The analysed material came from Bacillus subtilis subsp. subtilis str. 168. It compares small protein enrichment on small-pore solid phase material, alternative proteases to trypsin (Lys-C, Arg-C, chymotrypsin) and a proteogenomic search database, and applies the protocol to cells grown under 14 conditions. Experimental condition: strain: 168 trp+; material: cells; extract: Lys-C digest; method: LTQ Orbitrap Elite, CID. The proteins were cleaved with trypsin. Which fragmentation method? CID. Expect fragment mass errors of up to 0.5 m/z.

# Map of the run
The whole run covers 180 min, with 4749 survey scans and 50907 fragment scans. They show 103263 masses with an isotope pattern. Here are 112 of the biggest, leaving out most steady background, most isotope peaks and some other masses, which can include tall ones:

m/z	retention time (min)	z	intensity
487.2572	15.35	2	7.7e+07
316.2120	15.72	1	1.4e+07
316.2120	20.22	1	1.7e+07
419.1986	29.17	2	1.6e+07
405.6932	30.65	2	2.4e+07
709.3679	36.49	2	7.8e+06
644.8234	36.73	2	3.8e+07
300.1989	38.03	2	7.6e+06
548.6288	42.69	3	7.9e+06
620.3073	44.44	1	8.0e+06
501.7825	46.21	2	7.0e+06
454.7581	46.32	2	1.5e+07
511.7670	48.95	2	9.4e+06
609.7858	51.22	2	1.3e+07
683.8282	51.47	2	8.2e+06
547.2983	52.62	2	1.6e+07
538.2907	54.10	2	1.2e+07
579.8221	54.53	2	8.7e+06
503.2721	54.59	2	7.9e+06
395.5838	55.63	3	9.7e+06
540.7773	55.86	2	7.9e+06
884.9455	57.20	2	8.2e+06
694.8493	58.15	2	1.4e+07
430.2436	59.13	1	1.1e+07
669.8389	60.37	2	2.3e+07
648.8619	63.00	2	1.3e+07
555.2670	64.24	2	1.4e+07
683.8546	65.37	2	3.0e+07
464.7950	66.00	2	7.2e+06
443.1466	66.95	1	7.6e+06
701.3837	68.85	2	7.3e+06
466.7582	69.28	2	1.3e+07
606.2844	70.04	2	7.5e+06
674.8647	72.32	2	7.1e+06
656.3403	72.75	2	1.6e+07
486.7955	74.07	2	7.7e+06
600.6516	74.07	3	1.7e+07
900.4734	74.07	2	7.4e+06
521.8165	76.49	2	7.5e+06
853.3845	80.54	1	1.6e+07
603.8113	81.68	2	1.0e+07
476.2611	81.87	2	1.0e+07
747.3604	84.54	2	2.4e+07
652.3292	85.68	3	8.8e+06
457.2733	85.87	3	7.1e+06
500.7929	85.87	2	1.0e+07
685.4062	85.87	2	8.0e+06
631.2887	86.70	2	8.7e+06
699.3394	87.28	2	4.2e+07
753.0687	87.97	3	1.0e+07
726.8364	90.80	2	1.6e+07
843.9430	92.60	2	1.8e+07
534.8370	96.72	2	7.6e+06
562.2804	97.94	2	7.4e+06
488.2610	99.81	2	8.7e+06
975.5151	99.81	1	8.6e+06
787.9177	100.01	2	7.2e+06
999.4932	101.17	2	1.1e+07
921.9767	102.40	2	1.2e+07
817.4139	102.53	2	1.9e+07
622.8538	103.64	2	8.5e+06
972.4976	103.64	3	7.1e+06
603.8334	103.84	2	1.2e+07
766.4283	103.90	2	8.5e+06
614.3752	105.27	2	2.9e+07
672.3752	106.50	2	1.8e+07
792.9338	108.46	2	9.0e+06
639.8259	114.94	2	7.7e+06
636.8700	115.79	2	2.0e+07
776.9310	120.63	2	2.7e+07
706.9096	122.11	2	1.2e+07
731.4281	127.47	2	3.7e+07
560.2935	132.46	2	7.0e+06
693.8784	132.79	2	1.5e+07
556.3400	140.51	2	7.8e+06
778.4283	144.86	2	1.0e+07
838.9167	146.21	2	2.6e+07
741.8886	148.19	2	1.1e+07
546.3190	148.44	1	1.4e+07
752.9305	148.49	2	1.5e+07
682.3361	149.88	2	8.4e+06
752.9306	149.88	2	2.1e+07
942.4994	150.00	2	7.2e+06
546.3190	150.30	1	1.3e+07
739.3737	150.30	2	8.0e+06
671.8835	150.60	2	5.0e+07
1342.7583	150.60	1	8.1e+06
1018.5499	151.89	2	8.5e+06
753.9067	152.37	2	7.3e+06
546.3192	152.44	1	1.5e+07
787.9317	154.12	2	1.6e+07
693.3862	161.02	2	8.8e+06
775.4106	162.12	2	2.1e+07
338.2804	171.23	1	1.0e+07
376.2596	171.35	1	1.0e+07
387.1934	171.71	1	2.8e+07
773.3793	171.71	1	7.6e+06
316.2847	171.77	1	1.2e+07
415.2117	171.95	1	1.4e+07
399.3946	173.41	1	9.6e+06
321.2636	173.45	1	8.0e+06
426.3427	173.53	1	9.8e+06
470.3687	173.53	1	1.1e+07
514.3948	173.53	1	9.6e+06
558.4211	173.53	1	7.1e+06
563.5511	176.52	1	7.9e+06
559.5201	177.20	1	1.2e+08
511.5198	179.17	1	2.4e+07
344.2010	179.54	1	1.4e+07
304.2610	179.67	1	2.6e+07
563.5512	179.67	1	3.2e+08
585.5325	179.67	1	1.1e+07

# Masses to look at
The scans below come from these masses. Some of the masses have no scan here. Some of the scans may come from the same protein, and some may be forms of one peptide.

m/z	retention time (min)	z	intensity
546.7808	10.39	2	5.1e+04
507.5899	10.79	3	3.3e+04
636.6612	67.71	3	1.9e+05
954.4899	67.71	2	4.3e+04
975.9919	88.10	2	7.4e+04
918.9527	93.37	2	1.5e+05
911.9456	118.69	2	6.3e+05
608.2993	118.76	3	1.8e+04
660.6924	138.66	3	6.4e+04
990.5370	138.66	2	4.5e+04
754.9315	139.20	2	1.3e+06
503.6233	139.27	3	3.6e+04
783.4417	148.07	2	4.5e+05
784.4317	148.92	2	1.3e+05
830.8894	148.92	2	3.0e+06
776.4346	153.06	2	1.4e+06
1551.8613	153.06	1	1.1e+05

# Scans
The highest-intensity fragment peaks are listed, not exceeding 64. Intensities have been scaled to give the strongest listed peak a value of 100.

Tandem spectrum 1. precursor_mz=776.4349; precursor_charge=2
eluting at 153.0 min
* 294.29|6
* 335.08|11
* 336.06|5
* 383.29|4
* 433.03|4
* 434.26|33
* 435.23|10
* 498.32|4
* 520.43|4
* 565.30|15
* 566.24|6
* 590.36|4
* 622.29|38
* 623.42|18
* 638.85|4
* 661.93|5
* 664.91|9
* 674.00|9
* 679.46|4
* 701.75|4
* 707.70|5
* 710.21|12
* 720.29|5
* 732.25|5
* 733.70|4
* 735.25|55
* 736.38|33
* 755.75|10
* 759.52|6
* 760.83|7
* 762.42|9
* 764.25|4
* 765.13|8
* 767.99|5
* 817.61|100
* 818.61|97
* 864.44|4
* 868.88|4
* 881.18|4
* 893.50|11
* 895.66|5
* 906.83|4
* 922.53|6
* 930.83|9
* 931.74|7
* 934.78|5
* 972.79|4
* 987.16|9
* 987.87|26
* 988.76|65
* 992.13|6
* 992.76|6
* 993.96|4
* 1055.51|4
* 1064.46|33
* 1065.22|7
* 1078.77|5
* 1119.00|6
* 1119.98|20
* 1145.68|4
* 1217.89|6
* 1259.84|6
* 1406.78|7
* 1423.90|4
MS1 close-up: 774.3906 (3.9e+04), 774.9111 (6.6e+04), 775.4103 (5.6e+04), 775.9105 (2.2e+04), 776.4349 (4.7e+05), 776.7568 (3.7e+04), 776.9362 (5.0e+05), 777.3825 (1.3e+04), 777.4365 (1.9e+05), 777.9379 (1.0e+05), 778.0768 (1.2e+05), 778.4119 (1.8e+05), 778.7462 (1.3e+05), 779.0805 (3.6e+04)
Fragment assignments: 817.61 -> y7, 735.25 -> b6, 622.29 -> b5, 434.26 -> b3, 736.38 -> b6+i, 987.87 -> y9, 623.42 -> b5+i, 565.30 -> b4, 335.08 -> b2, 435.23 -> b3+i, 930.83 -> y8, 566.24 -> b4+i, 294.29 -> y2, 1217.89 -> y11, 1145.68 -> b10, 520.43 -> y4
Ranking: {"(carb)-YQVMGIPSLLIFK": "90%"}
Source protein: Thioredoxin-like protein YdbP (ydbP, P96611)

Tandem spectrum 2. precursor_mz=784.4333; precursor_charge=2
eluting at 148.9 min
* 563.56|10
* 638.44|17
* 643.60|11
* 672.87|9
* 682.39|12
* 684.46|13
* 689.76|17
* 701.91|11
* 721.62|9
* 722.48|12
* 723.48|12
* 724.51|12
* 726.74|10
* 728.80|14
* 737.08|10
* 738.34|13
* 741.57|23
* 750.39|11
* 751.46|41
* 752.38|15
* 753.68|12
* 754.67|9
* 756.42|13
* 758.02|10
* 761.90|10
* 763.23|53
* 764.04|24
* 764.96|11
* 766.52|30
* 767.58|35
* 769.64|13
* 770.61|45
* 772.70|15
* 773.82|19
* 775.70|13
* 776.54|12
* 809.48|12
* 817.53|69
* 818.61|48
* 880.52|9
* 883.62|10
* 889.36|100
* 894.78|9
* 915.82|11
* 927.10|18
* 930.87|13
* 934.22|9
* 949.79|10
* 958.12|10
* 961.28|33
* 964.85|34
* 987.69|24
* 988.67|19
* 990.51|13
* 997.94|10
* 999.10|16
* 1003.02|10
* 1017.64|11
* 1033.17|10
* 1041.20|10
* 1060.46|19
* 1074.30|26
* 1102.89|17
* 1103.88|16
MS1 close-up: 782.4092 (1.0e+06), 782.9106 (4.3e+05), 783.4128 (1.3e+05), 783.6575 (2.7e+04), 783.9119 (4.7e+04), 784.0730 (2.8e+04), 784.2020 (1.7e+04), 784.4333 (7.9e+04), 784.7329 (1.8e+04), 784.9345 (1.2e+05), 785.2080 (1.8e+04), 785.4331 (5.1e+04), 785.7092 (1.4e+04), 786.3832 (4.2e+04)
Fragment assignments: no ion series assigned
Ranking: not identified

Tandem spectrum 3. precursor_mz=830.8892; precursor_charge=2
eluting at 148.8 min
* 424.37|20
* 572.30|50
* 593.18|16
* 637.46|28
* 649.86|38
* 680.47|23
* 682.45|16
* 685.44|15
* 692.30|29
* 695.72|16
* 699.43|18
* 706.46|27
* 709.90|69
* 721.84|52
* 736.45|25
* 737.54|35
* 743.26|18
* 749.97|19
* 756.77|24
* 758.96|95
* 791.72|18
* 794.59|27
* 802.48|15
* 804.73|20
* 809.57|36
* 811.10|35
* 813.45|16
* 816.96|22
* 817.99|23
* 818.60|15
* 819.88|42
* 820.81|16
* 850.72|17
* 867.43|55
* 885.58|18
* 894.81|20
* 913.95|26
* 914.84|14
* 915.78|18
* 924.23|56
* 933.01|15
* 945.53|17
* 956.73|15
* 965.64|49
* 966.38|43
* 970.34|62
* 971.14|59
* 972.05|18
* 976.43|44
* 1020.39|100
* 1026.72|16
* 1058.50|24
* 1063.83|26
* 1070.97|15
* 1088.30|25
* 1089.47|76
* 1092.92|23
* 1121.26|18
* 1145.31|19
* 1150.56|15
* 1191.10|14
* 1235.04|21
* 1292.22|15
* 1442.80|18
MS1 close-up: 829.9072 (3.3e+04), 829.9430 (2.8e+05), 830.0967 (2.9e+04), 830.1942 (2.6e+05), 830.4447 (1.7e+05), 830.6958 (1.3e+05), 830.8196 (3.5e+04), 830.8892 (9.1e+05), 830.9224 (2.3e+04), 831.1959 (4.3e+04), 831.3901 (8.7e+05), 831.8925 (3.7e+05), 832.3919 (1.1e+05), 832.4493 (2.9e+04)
Fragment assignments: 758.96 -> y13^2, 1089.47 -> b9, 721.84 -> b12^2, 572.30 -> y5, 976.43 -> b8, 1442.80 -> b12, 682.45 -> b6-H2O, 685.44 -> y6
Ranking: {"(carb)-TPEEVTEFLSEHIS": "40%"}
Source protein: Thioredoxin-like protein YdbP (ydbP, P96611), if the peptide is right

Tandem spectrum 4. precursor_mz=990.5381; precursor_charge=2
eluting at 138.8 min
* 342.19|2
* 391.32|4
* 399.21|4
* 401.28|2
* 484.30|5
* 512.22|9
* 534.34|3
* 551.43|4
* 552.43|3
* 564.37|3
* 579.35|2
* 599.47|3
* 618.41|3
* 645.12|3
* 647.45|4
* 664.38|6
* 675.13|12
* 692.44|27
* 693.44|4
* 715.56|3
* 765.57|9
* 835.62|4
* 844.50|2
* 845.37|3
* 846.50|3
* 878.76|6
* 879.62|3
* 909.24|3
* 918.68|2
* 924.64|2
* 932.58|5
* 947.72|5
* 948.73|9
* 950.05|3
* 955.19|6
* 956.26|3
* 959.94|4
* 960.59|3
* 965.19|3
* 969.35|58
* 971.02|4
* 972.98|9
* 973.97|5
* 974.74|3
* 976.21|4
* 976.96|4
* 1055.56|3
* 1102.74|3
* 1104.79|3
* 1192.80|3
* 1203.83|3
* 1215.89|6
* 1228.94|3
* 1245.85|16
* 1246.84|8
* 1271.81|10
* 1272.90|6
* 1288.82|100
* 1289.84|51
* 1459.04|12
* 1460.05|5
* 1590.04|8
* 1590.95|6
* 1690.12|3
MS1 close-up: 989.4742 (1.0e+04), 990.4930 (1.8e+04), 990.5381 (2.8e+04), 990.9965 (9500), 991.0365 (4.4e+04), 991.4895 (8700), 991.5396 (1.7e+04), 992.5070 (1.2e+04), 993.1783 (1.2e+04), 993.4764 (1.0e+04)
Fragment assignments: 1288.82 -> y11, 1289.84 -> y11+i, 692.44 -> b6, 1459.04 -> y13, 1271.81 -> y11-NH3, 765.57 -> y6, 1590.04 -> y14, 878.76 -> y7, 1215.89 -> b11, 664.38 -> a6, 1590.95 -> y14+i, 1272.90 -> y11-NH3+i, 1460.05 -> y13+i, 391.32 -> b3, 693.44 -> b6+i, 551.43 -> a5, 645.12 -> y11^2, 1102.74 -> b10, 845.37 -> y15^2, 618.41 -> y5, 909.24 -> y16^2, 1104.79 -> y9, 879.62 -> y7+i, 579.35 -> b5
Ranking: {"YQVMGIPSLLIFKNGEK(carb)": "55%", "YQVMGIPSLLIFK(carb)NGEK": "25%"}
Source protein: Thioredoxin-like protein YdbP (ydbP, P96611), if the peptide is right

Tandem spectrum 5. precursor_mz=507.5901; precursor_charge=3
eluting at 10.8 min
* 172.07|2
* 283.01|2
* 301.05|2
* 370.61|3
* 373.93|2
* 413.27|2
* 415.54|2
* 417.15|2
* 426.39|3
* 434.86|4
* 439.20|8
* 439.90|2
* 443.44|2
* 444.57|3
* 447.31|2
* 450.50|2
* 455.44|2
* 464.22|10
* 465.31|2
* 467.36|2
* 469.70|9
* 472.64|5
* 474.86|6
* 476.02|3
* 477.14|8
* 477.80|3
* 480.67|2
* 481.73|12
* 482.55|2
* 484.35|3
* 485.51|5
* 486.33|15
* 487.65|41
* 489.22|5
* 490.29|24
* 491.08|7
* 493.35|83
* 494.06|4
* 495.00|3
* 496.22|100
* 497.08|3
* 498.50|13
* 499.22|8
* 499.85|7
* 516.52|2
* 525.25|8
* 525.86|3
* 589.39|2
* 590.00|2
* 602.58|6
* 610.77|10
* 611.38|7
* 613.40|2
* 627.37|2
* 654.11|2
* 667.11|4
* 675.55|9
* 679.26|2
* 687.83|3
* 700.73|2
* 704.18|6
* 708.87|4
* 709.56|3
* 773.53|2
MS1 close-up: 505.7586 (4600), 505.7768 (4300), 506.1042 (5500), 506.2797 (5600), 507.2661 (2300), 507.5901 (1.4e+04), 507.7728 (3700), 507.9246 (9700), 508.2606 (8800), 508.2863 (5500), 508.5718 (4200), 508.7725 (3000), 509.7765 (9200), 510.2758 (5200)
Fragment assignments: 490.29 -> y5, 610.77 -> y11^2, 675.55 -> y12^2, 469.70 -> y13^3, 525.25 -> y10^2, 474.86 -> y9^2, 687.83 -> b13^2, 301.05 -> b3
Ranking: {"NGEK(carb)TAHLHSANAK": "90%"}
Source protein: Thioredoxin-like protein YdbP (ydbP, P96611)

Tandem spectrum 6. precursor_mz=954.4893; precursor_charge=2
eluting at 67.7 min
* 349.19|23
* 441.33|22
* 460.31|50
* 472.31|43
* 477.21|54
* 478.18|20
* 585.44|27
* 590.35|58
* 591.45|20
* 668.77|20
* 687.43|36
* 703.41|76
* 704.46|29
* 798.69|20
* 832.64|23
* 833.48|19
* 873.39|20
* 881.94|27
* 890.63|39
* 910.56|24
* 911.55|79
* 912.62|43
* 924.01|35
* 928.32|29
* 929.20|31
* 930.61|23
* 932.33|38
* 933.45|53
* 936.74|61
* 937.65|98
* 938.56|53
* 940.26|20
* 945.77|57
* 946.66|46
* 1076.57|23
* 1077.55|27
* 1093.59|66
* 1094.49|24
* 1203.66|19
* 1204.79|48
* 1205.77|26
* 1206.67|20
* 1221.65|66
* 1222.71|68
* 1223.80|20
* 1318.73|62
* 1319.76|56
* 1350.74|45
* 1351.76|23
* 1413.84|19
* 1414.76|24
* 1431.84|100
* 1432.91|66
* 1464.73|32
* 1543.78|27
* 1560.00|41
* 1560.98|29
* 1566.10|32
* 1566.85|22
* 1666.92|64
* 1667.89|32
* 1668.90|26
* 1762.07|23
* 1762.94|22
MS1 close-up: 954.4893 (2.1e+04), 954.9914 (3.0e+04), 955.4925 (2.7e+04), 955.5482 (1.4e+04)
Fragment assignments: 1431.84 -> b12, 703.41 -> y6, 1221.65 -> y10, 1093.59 -> y9, 1432.91 -> b12+i, 1666.92 -> y14, 1318.73 -> b11, 590.35 -> y5, 945.77 -> precursor-H2O^2, 1319.76 -> b11+i, 477.21 -> y4, 460.31 -> y4-NH3, 1350.74 -> y11, 1560.00 -> b13, 890.63 -> y15^2, 687.43 -> b6, 1667.89 -> y14+i, 1464.73 -> y12, 1560.98 -> b13+i, 704.46 -> y6+i, 1414.76 -> b12-NH3, 1094.49 -> y9+i, 832.64 -> y7, 1351.76 -> y11+i, 349.19 -> y3, 1762.07 -> b15, 1076.57 -> b9, 478.18 -> y4+i, 591.45 -> y5+i, 1203.66 -> y10-H2O, 1413.84 -> b12-H2O
Ranking: {"KITTNEQFNELIQSDK": "99%"}
Source protein: Thioredoxin-like protein YdbP (ydbP, P96611)

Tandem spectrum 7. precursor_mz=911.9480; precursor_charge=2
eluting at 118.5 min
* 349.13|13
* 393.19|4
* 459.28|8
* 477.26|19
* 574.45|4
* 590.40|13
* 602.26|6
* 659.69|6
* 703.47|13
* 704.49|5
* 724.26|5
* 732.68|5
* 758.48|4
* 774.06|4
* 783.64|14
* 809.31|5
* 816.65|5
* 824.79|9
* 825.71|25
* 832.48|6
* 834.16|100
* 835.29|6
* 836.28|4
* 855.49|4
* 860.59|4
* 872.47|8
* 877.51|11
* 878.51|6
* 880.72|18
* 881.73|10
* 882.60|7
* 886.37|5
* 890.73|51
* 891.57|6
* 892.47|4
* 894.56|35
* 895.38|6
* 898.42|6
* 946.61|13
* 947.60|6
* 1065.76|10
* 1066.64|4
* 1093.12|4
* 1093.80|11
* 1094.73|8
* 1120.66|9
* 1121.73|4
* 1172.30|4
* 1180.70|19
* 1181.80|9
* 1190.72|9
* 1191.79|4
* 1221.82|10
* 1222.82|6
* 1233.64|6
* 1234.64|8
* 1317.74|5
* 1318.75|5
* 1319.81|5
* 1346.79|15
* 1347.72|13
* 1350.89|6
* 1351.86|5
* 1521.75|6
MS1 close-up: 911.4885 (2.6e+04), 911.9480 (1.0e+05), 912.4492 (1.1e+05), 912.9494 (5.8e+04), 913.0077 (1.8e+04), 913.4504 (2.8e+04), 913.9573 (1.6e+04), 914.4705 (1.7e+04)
Compared with scan 6, this peptide measures about 85.08 Da lighter. Shared peaks include that scan's y3, y4, y5, y6, y7, y9, y10 and y11. Moved by the same mass: scan 6's b11 to 1233.64 (b10 here), b12 to 1346.79 (b11 here).
Fragment assignments: 834.16 -> y14^2, 477.26 -> y4, 1346.79 -> b11, 783.64 -> y13^2, 703.47 -> y6, 1347.72 -> b11+i, 349.13 -> y3, 946.61 -> y8, 590.40 -> y5, 877.51 -> b7, 1093.80 -> y9, 1221.82 -> y10, 1120.66 -> b9, 459.28 -> y4-H2O, 1094.73 -> y9+i, 947.60 -> y8+i, 832.48 -> y7, 1350.89 -> y11, 878.51 -> b7+i, 1233.64 -> b10, 1222.82 -> y10+i, 704.49 -> y6+i, 1351.86 -> y11+i, 574.45 -> a5, 860.59 -> b7-NH3, 1121.73 -> b9+i
Ranking: {"(carb)-ITTNEQFNELIQSDK": "85%"}
Source protein: Thioredoxin-like protein YdbP (ydbP, P96611)

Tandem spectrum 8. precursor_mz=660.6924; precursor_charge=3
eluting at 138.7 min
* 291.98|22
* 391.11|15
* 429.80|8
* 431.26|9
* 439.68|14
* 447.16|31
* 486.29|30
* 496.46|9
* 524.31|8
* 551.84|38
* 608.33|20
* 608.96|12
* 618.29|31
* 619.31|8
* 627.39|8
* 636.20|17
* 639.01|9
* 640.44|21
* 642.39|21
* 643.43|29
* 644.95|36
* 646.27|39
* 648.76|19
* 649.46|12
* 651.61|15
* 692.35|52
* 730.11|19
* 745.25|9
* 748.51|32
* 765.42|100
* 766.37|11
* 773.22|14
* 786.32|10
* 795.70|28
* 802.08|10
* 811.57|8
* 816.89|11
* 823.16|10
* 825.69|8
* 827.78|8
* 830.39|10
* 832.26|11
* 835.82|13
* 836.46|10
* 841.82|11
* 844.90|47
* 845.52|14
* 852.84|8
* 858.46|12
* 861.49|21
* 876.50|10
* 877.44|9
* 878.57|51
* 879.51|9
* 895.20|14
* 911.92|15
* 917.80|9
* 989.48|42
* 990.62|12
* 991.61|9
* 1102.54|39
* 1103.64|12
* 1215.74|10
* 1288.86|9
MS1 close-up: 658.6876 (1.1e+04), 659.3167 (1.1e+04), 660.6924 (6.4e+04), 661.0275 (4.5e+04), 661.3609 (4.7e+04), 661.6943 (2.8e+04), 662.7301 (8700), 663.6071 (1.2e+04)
Fragment assignments: 765.42 -> y6, 692.35 -> b6, 878.57 -> y7, 844.90 -> y15^2, 989.48 -> b9, 1102.54 -> b10, 551.84 -> b10^2, 644.95 -> y11^2, 447.16 -> y4, 618.29 -> y5, 486.29 -> b9-H2O^2, 795.70 -> y14^2, 291.98 -> b2, 608.33 -> b11^2, 730.11 -> y13^2, 391.11 -> b3, 439.68 -> y7^2, 1103.64 -> b10+i, 990.62 -> b9+i, 766.37 -> y6+i, 1215.74 -> b11, 876.50 -> b8, 496.46 -> y8^2, 879.51 -> y7+i, 852.84 -> b15^2, 619.31 -> y5+i, 429.80 -> b8-H2O^2
Ranking: {"YQVMGIPSLLIFK(carb)NGEK": "90%"}
Source protein: Thioredoxin-like protein YdbP (ydbP, P96611)

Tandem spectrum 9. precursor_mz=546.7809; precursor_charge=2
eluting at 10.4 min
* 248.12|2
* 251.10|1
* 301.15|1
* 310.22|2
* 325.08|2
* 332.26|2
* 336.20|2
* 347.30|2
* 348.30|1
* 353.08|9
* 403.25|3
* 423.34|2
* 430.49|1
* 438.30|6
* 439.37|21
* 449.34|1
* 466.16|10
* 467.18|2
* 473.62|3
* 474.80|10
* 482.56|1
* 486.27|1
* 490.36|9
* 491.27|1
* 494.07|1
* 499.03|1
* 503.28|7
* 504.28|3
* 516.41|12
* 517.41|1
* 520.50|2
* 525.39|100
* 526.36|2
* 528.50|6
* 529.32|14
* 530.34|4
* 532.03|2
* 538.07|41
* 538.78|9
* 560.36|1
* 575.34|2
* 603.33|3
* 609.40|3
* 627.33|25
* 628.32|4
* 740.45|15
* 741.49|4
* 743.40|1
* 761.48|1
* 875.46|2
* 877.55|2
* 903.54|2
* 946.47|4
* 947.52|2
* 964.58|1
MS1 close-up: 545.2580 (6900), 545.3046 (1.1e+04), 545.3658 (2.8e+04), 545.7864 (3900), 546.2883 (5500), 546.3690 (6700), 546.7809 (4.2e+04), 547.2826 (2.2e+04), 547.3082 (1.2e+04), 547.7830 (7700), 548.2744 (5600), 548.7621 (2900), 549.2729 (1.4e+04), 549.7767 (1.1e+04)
Fragment assignments: 538.07 -> precursor-H2O^2, 627.33 -> y6, 439.37 -> y8^2, 740.45 -> y7, 474.80 -> y9^2, 466.16 -> b4, 353.08 -> b3, 490.36 -> y5, 438.30 -> a4, 628.32 -> y6+i, 946.47 -> b9, 741.49 -> y7+i, 603.33 -> b5, 403.25 -> y4, 609.40 -> y6-H2O, 947.52 -> b9+i, 325.08 -> a3, 467.18 -> b4+i, 491.27 -> y5+i
Ranking: {"(carb)-TAHLHSANAK": "80%"}
Source protein: Thioredoxin-like protein YdbP (ydbP, P96611), if the peptide is right

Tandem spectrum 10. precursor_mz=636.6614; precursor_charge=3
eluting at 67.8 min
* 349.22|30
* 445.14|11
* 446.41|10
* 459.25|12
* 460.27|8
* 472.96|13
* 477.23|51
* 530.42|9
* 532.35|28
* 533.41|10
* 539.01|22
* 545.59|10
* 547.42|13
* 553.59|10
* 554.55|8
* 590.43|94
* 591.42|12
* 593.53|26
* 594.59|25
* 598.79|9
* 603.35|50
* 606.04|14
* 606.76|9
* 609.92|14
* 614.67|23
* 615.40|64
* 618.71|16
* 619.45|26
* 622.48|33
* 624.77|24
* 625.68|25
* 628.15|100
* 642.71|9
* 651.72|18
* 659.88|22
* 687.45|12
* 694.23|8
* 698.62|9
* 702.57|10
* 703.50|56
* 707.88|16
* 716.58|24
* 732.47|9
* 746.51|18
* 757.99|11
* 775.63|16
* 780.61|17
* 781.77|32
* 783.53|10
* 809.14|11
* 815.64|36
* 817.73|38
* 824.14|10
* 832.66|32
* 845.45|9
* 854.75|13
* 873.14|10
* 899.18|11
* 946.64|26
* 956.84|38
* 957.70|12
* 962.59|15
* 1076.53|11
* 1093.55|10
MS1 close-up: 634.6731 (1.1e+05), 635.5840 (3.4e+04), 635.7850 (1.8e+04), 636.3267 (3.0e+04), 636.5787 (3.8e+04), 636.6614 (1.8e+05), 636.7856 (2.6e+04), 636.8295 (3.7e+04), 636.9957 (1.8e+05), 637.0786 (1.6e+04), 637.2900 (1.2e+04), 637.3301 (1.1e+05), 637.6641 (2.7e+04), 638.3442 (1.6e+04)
The same neutral mass as scan 6, at another charge and at about the same time. Recurring here: scan 6's b6, y3, y4, y5, y6, y7 and y9.
Fragment assignments: 590.43 -> y5, 703.50 -> y6, 477.23 -> y4, 603.35 -> b10^2, 815.64 -> b7, 832.66 -> y7, 349.22 -> y3, 946.64 -> y8, 716.58 -> b12^2, 659.88 -> b11^2, 780.61 -> b13^2, 962.59 -> b8, 547.42 -> y9^2, 687.45 -> b6, 591.42 -> y5+i, 783.53 -> y13^2, 824.14 -> b14^2, 1093.55 -> y9
Ranking: {"KITTNEQFNELIQSDK": "99%"}
Source protein: Thioredoxin-like protein YdbP (ydbP, P96611)

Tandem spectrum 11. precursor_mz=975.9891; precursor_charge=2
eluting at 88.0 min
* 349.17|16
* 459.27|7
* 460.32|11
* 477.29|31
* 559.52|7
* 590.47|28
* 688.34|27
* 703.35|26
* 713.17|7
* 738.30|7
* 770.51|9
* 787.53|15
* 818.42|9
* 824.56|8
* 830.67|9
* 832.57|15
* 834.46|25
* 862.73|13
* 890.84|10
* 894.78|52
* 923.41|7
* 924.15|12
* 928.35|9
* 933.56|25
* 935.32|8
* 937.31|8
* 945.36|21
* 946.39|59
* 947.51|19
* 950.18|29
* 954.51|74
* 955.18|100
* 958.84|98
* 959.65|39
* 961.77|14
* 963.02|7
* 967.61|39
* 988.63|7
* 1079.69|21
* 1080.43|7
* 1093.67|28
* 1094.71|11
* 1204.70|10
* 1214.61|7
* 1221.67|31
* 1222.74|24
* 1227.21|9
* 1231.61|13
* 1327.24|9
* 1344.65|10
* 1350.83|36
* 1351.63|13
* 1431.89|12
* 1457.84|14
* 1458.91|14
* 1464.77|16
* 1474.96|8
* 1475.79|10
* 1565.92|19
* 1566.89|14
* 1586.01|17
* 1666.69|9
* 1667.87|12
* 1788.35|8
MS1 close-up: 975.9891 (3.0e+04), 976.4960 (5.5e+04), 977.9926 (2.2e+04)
Relative to scan 6, the neutral mass is about 43.00 Da heavier. Shared peaks include scan 6's y6, y7, y9, y10, y11, y12, y14 and y15^2. Moved by the same mass: that scan's b12 to 1474.96.
Fragment assignments: 946.39 -> y8, 1350.83 -> y11, 1221.67 -> y10, 477.29 -> y4, 590.47 -> y5, 1093.67 -> y9, 703.35 -> y6, 1222.74 -> y10+i, 1565.92 -> y13, 947.51 -> y8+i, 349.17 -> y3, 1464.77 -> y12, 832.57 -> y7, 1457.84 -> b12-NH3, 1458.91 -> b12-NH3+i, 1566.89 -> y13+i, 1231.61 -> b10-NH3, 1667.87 -> y14+i, 460.32 -> y4-NH3, 1094.71 -> y9+i, 1344.65 -> b11-NH3, 890.84 -> y15^2, 1204.70 -> y10-NH3, 1666.69 -> y14, 1474.96 -> b12, 738.30 -> b12^2, 988.63 -> b8-NH3, 713.17 -> b6-NH3
Ranking: {"K(carb)ITTNEQFNELIQSDK": "70%", "(carb)-KITTNEQFNELIQSDK": "15%"}
Source protein: Thioredoxin-like protein YdbP (ydbP, P96611)

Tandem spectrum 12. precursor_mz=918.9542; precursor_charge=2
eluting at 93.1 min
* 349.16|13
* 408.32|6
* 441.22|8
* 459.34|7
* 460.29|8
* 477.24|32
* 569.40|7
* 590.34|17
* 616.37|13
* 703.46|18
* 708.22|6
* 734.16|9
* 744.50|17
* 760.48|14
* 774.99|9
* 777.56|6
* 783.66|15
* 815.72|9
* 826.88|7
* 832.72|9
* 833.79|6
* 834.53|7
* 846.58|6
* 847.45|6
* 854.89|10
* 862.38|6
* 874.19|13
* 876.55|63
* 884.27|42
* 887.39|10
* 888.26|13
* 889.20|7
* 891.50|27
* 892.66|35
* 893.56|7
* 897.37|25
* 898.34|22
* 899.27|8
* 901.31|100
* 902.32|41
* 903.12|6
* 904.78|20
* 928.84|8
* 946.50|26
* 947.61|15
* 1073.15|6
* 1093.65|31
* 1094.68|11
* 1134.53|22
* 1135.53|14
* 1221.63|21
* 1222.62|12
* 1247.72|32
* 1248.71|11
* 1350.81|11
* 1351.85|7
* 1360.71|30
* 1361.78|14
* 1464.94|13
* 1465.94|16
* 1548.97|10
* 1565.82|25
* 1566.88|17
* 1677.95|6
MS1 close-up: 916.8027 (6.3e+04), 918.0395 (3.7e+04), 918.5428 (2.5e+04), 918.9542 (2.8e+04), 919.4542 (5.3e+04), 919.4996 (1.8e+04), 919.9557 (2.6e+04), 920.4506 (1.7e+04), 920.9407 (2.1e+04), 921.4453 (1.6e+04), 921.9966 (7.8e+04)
Relative to scan 7, the neutral mass is about 14.01 Da heavier. The peaks in common include scan 7's y4, y5, y6, y8, y9, y10, y11 and y13^2. Moved by the same mass: scan 7's b7 to 891.50, b9 to 1134.53, b10 to 1247.72, b11 to 1360.71.
Fragment assignments: 1247.72 -> b10, 477.24 -> y4, 1093.65 -> y9, 1360.71 -> b11, 891.50 -> b7, 946.50 -> y8, 1565.82 -> y13, 1134.53 -> b9, 1221.63 -> y10, 703.46 -> y6, 1566.88 -> y13+i, 590.34 -> y5, 744.50 -> b6, 783.66 -> y13^2, 947.61 -> y8+i, 1361.78 -> b11+i, 1135.53 -> b9+i, 616.37 -> b5, 349.16 -> y3, 1222.62 -> y10+i, 1094.68 -> y9+i, 1248.71 -> b10+i, 1350.81 -> y11, 460.29 -> y4-NH3, 1351.85 -> y11+i
Ranking: {"(cam)-ITTNEQFNELIQSDK": "70%"}
Source protein: Thioredoxin-like protein YdbP (ydbP, P96611), if the peptide is right

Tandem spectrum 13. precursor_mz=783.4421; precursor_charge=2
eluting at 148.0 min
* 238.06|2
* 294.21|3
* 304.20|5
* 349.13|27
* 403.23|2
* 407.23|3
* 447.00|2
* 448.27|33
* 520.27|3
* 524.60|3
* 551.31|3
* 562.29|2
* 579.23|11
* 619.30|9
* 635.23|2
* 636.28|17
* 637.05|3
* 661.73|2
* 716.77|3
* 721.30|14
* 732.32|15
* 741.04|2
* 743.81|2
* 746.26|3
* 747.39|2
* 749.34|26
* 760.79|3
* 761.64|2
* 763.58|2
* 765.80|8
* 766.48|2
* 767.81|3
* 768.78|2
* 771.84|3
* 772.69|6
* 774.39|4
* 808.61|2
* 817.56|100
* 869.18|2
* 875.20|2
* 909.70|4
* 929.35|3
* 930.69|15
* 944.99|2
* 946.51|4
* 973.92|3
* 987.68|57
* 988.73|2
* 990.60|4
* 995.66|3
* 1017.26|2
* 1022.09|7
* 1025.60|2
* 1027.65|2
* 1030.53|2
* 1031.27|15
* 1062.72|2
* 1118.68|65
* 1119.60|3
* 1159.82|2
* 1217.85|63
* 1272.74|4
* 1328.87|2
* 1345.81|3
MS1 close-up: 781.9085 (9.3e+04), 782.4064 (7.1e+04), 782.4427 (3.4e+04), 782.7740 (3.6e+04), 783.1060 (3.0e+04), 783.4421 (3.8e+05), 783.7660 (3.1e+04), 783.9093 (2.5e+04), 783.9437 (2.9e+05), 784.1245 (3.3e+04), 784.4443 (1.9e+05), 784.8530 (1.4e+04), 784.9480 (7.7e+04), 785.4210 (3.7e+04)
Compared with scan 1, the neutral mass is about 14.01 Da heavier. Shared peaks include scan 1's y2, y4, y7, y8, y9 and y11. Shifted by that mass: that scan's b2 to 349.13, b3 to 448.27, b4 to 579.23, b5 to 636.28, b6 to 749.34.
Fragment assignments: 817.56 -> y7, 1118.68 -> y10, 1217.85 -> y11, 987.68 -> y9, 448.27 -> b3, 349.13 -> b2, 749.34 -> b6, 636.28 -> b5, 930.69 -> y8, 732.32 -> b6-NH3, 579.23 -> b4, 619.30 -> b5-NH3, 1272.74 -> b11, 294.21 -> y2, 407.23 -> y3, 1119.60 -> y10+i, 1345.81 -> y12, 520.27 -> y4, 551.31 -> a4, 562.29 -> b4-NH3, 988.73 -> y9+i, 1328.87 -> y12-NH3
Ranking: {"(cam)-YQVMGIPSLLIFK": "75%"}
Source protein: Thioredoxin-like protein YdbP (ydbP, P96611), if the peptide is right

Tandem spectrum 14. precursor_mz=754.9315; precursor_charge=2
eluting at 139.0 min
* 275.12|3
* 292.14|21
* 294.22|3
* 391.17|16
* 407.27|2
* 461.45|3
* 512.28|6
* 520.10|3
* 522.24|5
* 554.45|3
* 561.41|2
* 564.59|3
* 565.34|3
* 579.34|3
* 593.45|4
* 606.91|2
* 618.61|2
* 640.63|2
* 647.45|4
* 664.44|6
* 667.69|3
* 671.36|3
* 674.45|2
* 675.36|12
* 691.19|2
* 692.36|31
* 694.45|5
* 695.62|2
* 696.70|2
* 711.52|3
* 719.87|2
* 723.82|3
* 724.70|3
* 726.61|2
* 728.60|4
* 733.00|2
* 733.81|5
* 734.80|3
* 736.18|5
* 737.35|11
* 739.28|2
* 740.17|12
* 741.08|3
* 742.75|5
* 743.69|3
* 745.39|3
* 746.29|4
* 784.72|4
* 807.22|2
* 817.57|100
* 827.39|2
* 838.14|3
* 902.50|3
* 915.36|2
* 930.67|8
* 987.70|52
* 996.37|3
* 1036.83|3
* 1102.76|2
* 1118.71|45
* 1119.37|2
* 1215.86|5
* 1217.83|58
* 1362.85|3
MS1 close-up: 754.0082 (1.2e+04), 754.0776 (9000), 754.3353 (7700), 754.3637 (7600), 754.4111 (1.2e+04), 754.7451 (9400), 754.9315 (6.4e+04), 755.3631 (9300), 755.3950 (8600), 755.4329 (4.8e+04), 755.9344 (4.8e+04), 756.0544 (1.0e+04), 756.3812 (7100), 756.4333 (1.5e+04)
Against scan 1, the neutral mass is about 43.01 Da lighter. Shared peaks include that scan's y2, y7, y8, y9 and y11. Shifted by that mass: that scan's b2 to 292.14, b3 to 391.17, b4 to 522.24, b5 to 579.34, b6 to 692.36.
Fragment assignments: 817.57 -> y7, 1217.83 -> y11, 987.70 -> y9, 1118.71 -> y10, 692.36 -> b6, 292.14 -> b2, 391.17 -> b3, 675.36 -> b6-NH3, 930.67 -> y8, 522.24 -> b4, 1215.86 -> b11, 579.34 -> b5, 275.12 -> b2-NH3, 1362.85 -> b12, 294.22 -> y2, 407.27 -> y3, 561.41 -> b5-H2O, 674.45 -> b6-H2O, 1102.76 -> b10
Ranking: {"YQVMGIPSLLIFK": "98%"}
Source protein: Thioredoxin-like protein YdbP (ydbP, P96611)

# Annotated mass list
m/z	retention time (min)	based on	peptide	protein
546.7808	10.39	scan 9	(carb)-TAHLHSANAK (uncertain)	ydbP, if the peptide is right
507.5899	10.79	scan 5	NGEK(carb)TAHLHSANAK	ydbP
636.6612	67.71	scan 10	KITTNEQFNELIQSDK	ydbP
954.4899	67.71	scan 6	KITTNEQFNELIQSDK	ydbP
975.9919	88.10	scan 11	K(carb)ITTNEQFNELIQSDK (site uncertain)	ydbP
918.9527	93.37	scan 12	(cam)-ITTNEQFNELIQSDK (uncertain)	ydbP, if the peptide is right
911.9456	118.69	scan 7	(carb)-ITTNEQFNELIQSDK	ydbP
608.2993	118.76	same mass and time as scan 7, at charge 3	(carb)-ITTNEQFNELIQSDK	ydbP
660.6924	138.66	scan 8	YQVMGIPSLLIFK(carb)NGEK	ydbP
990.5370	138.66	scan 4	YQVMGIPSLLIFKNGEK(carb) (uncertain)	ydbP, if the peptide is right
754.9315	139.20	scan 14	YQVMGIPSLLIFK	ydbP
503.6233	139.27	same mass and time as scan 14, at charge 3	YQVMGIPSLLIFK	ydbP
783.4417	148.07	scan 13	(cam)-YQVMGIPSLLIFK (uncertain)	ydbP, if the peptide is right
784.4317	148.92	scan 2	not assigned	-
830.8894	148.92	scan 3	(carb)-TPEEVTEFLSEHIS (only a guess)	ydbP, if the peptide is right
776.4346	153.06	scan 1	(carb)-YQVMGIPSLLIFK	ydbP
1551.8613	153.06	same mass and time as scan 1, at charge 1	(carb)-YQVMGIPSLLIFK	ydbP

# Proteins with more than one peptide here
- Scans 1, 5, 6, 7, 8, 10, 11 and 14: 5 peptides of Thioredoxin-like protein YdbP (ydbP, P96611). These scans cover residues 3-18 and 66-92 of its 106 residues. Scans 3, 4, 9, 12 and 13 may belong here too.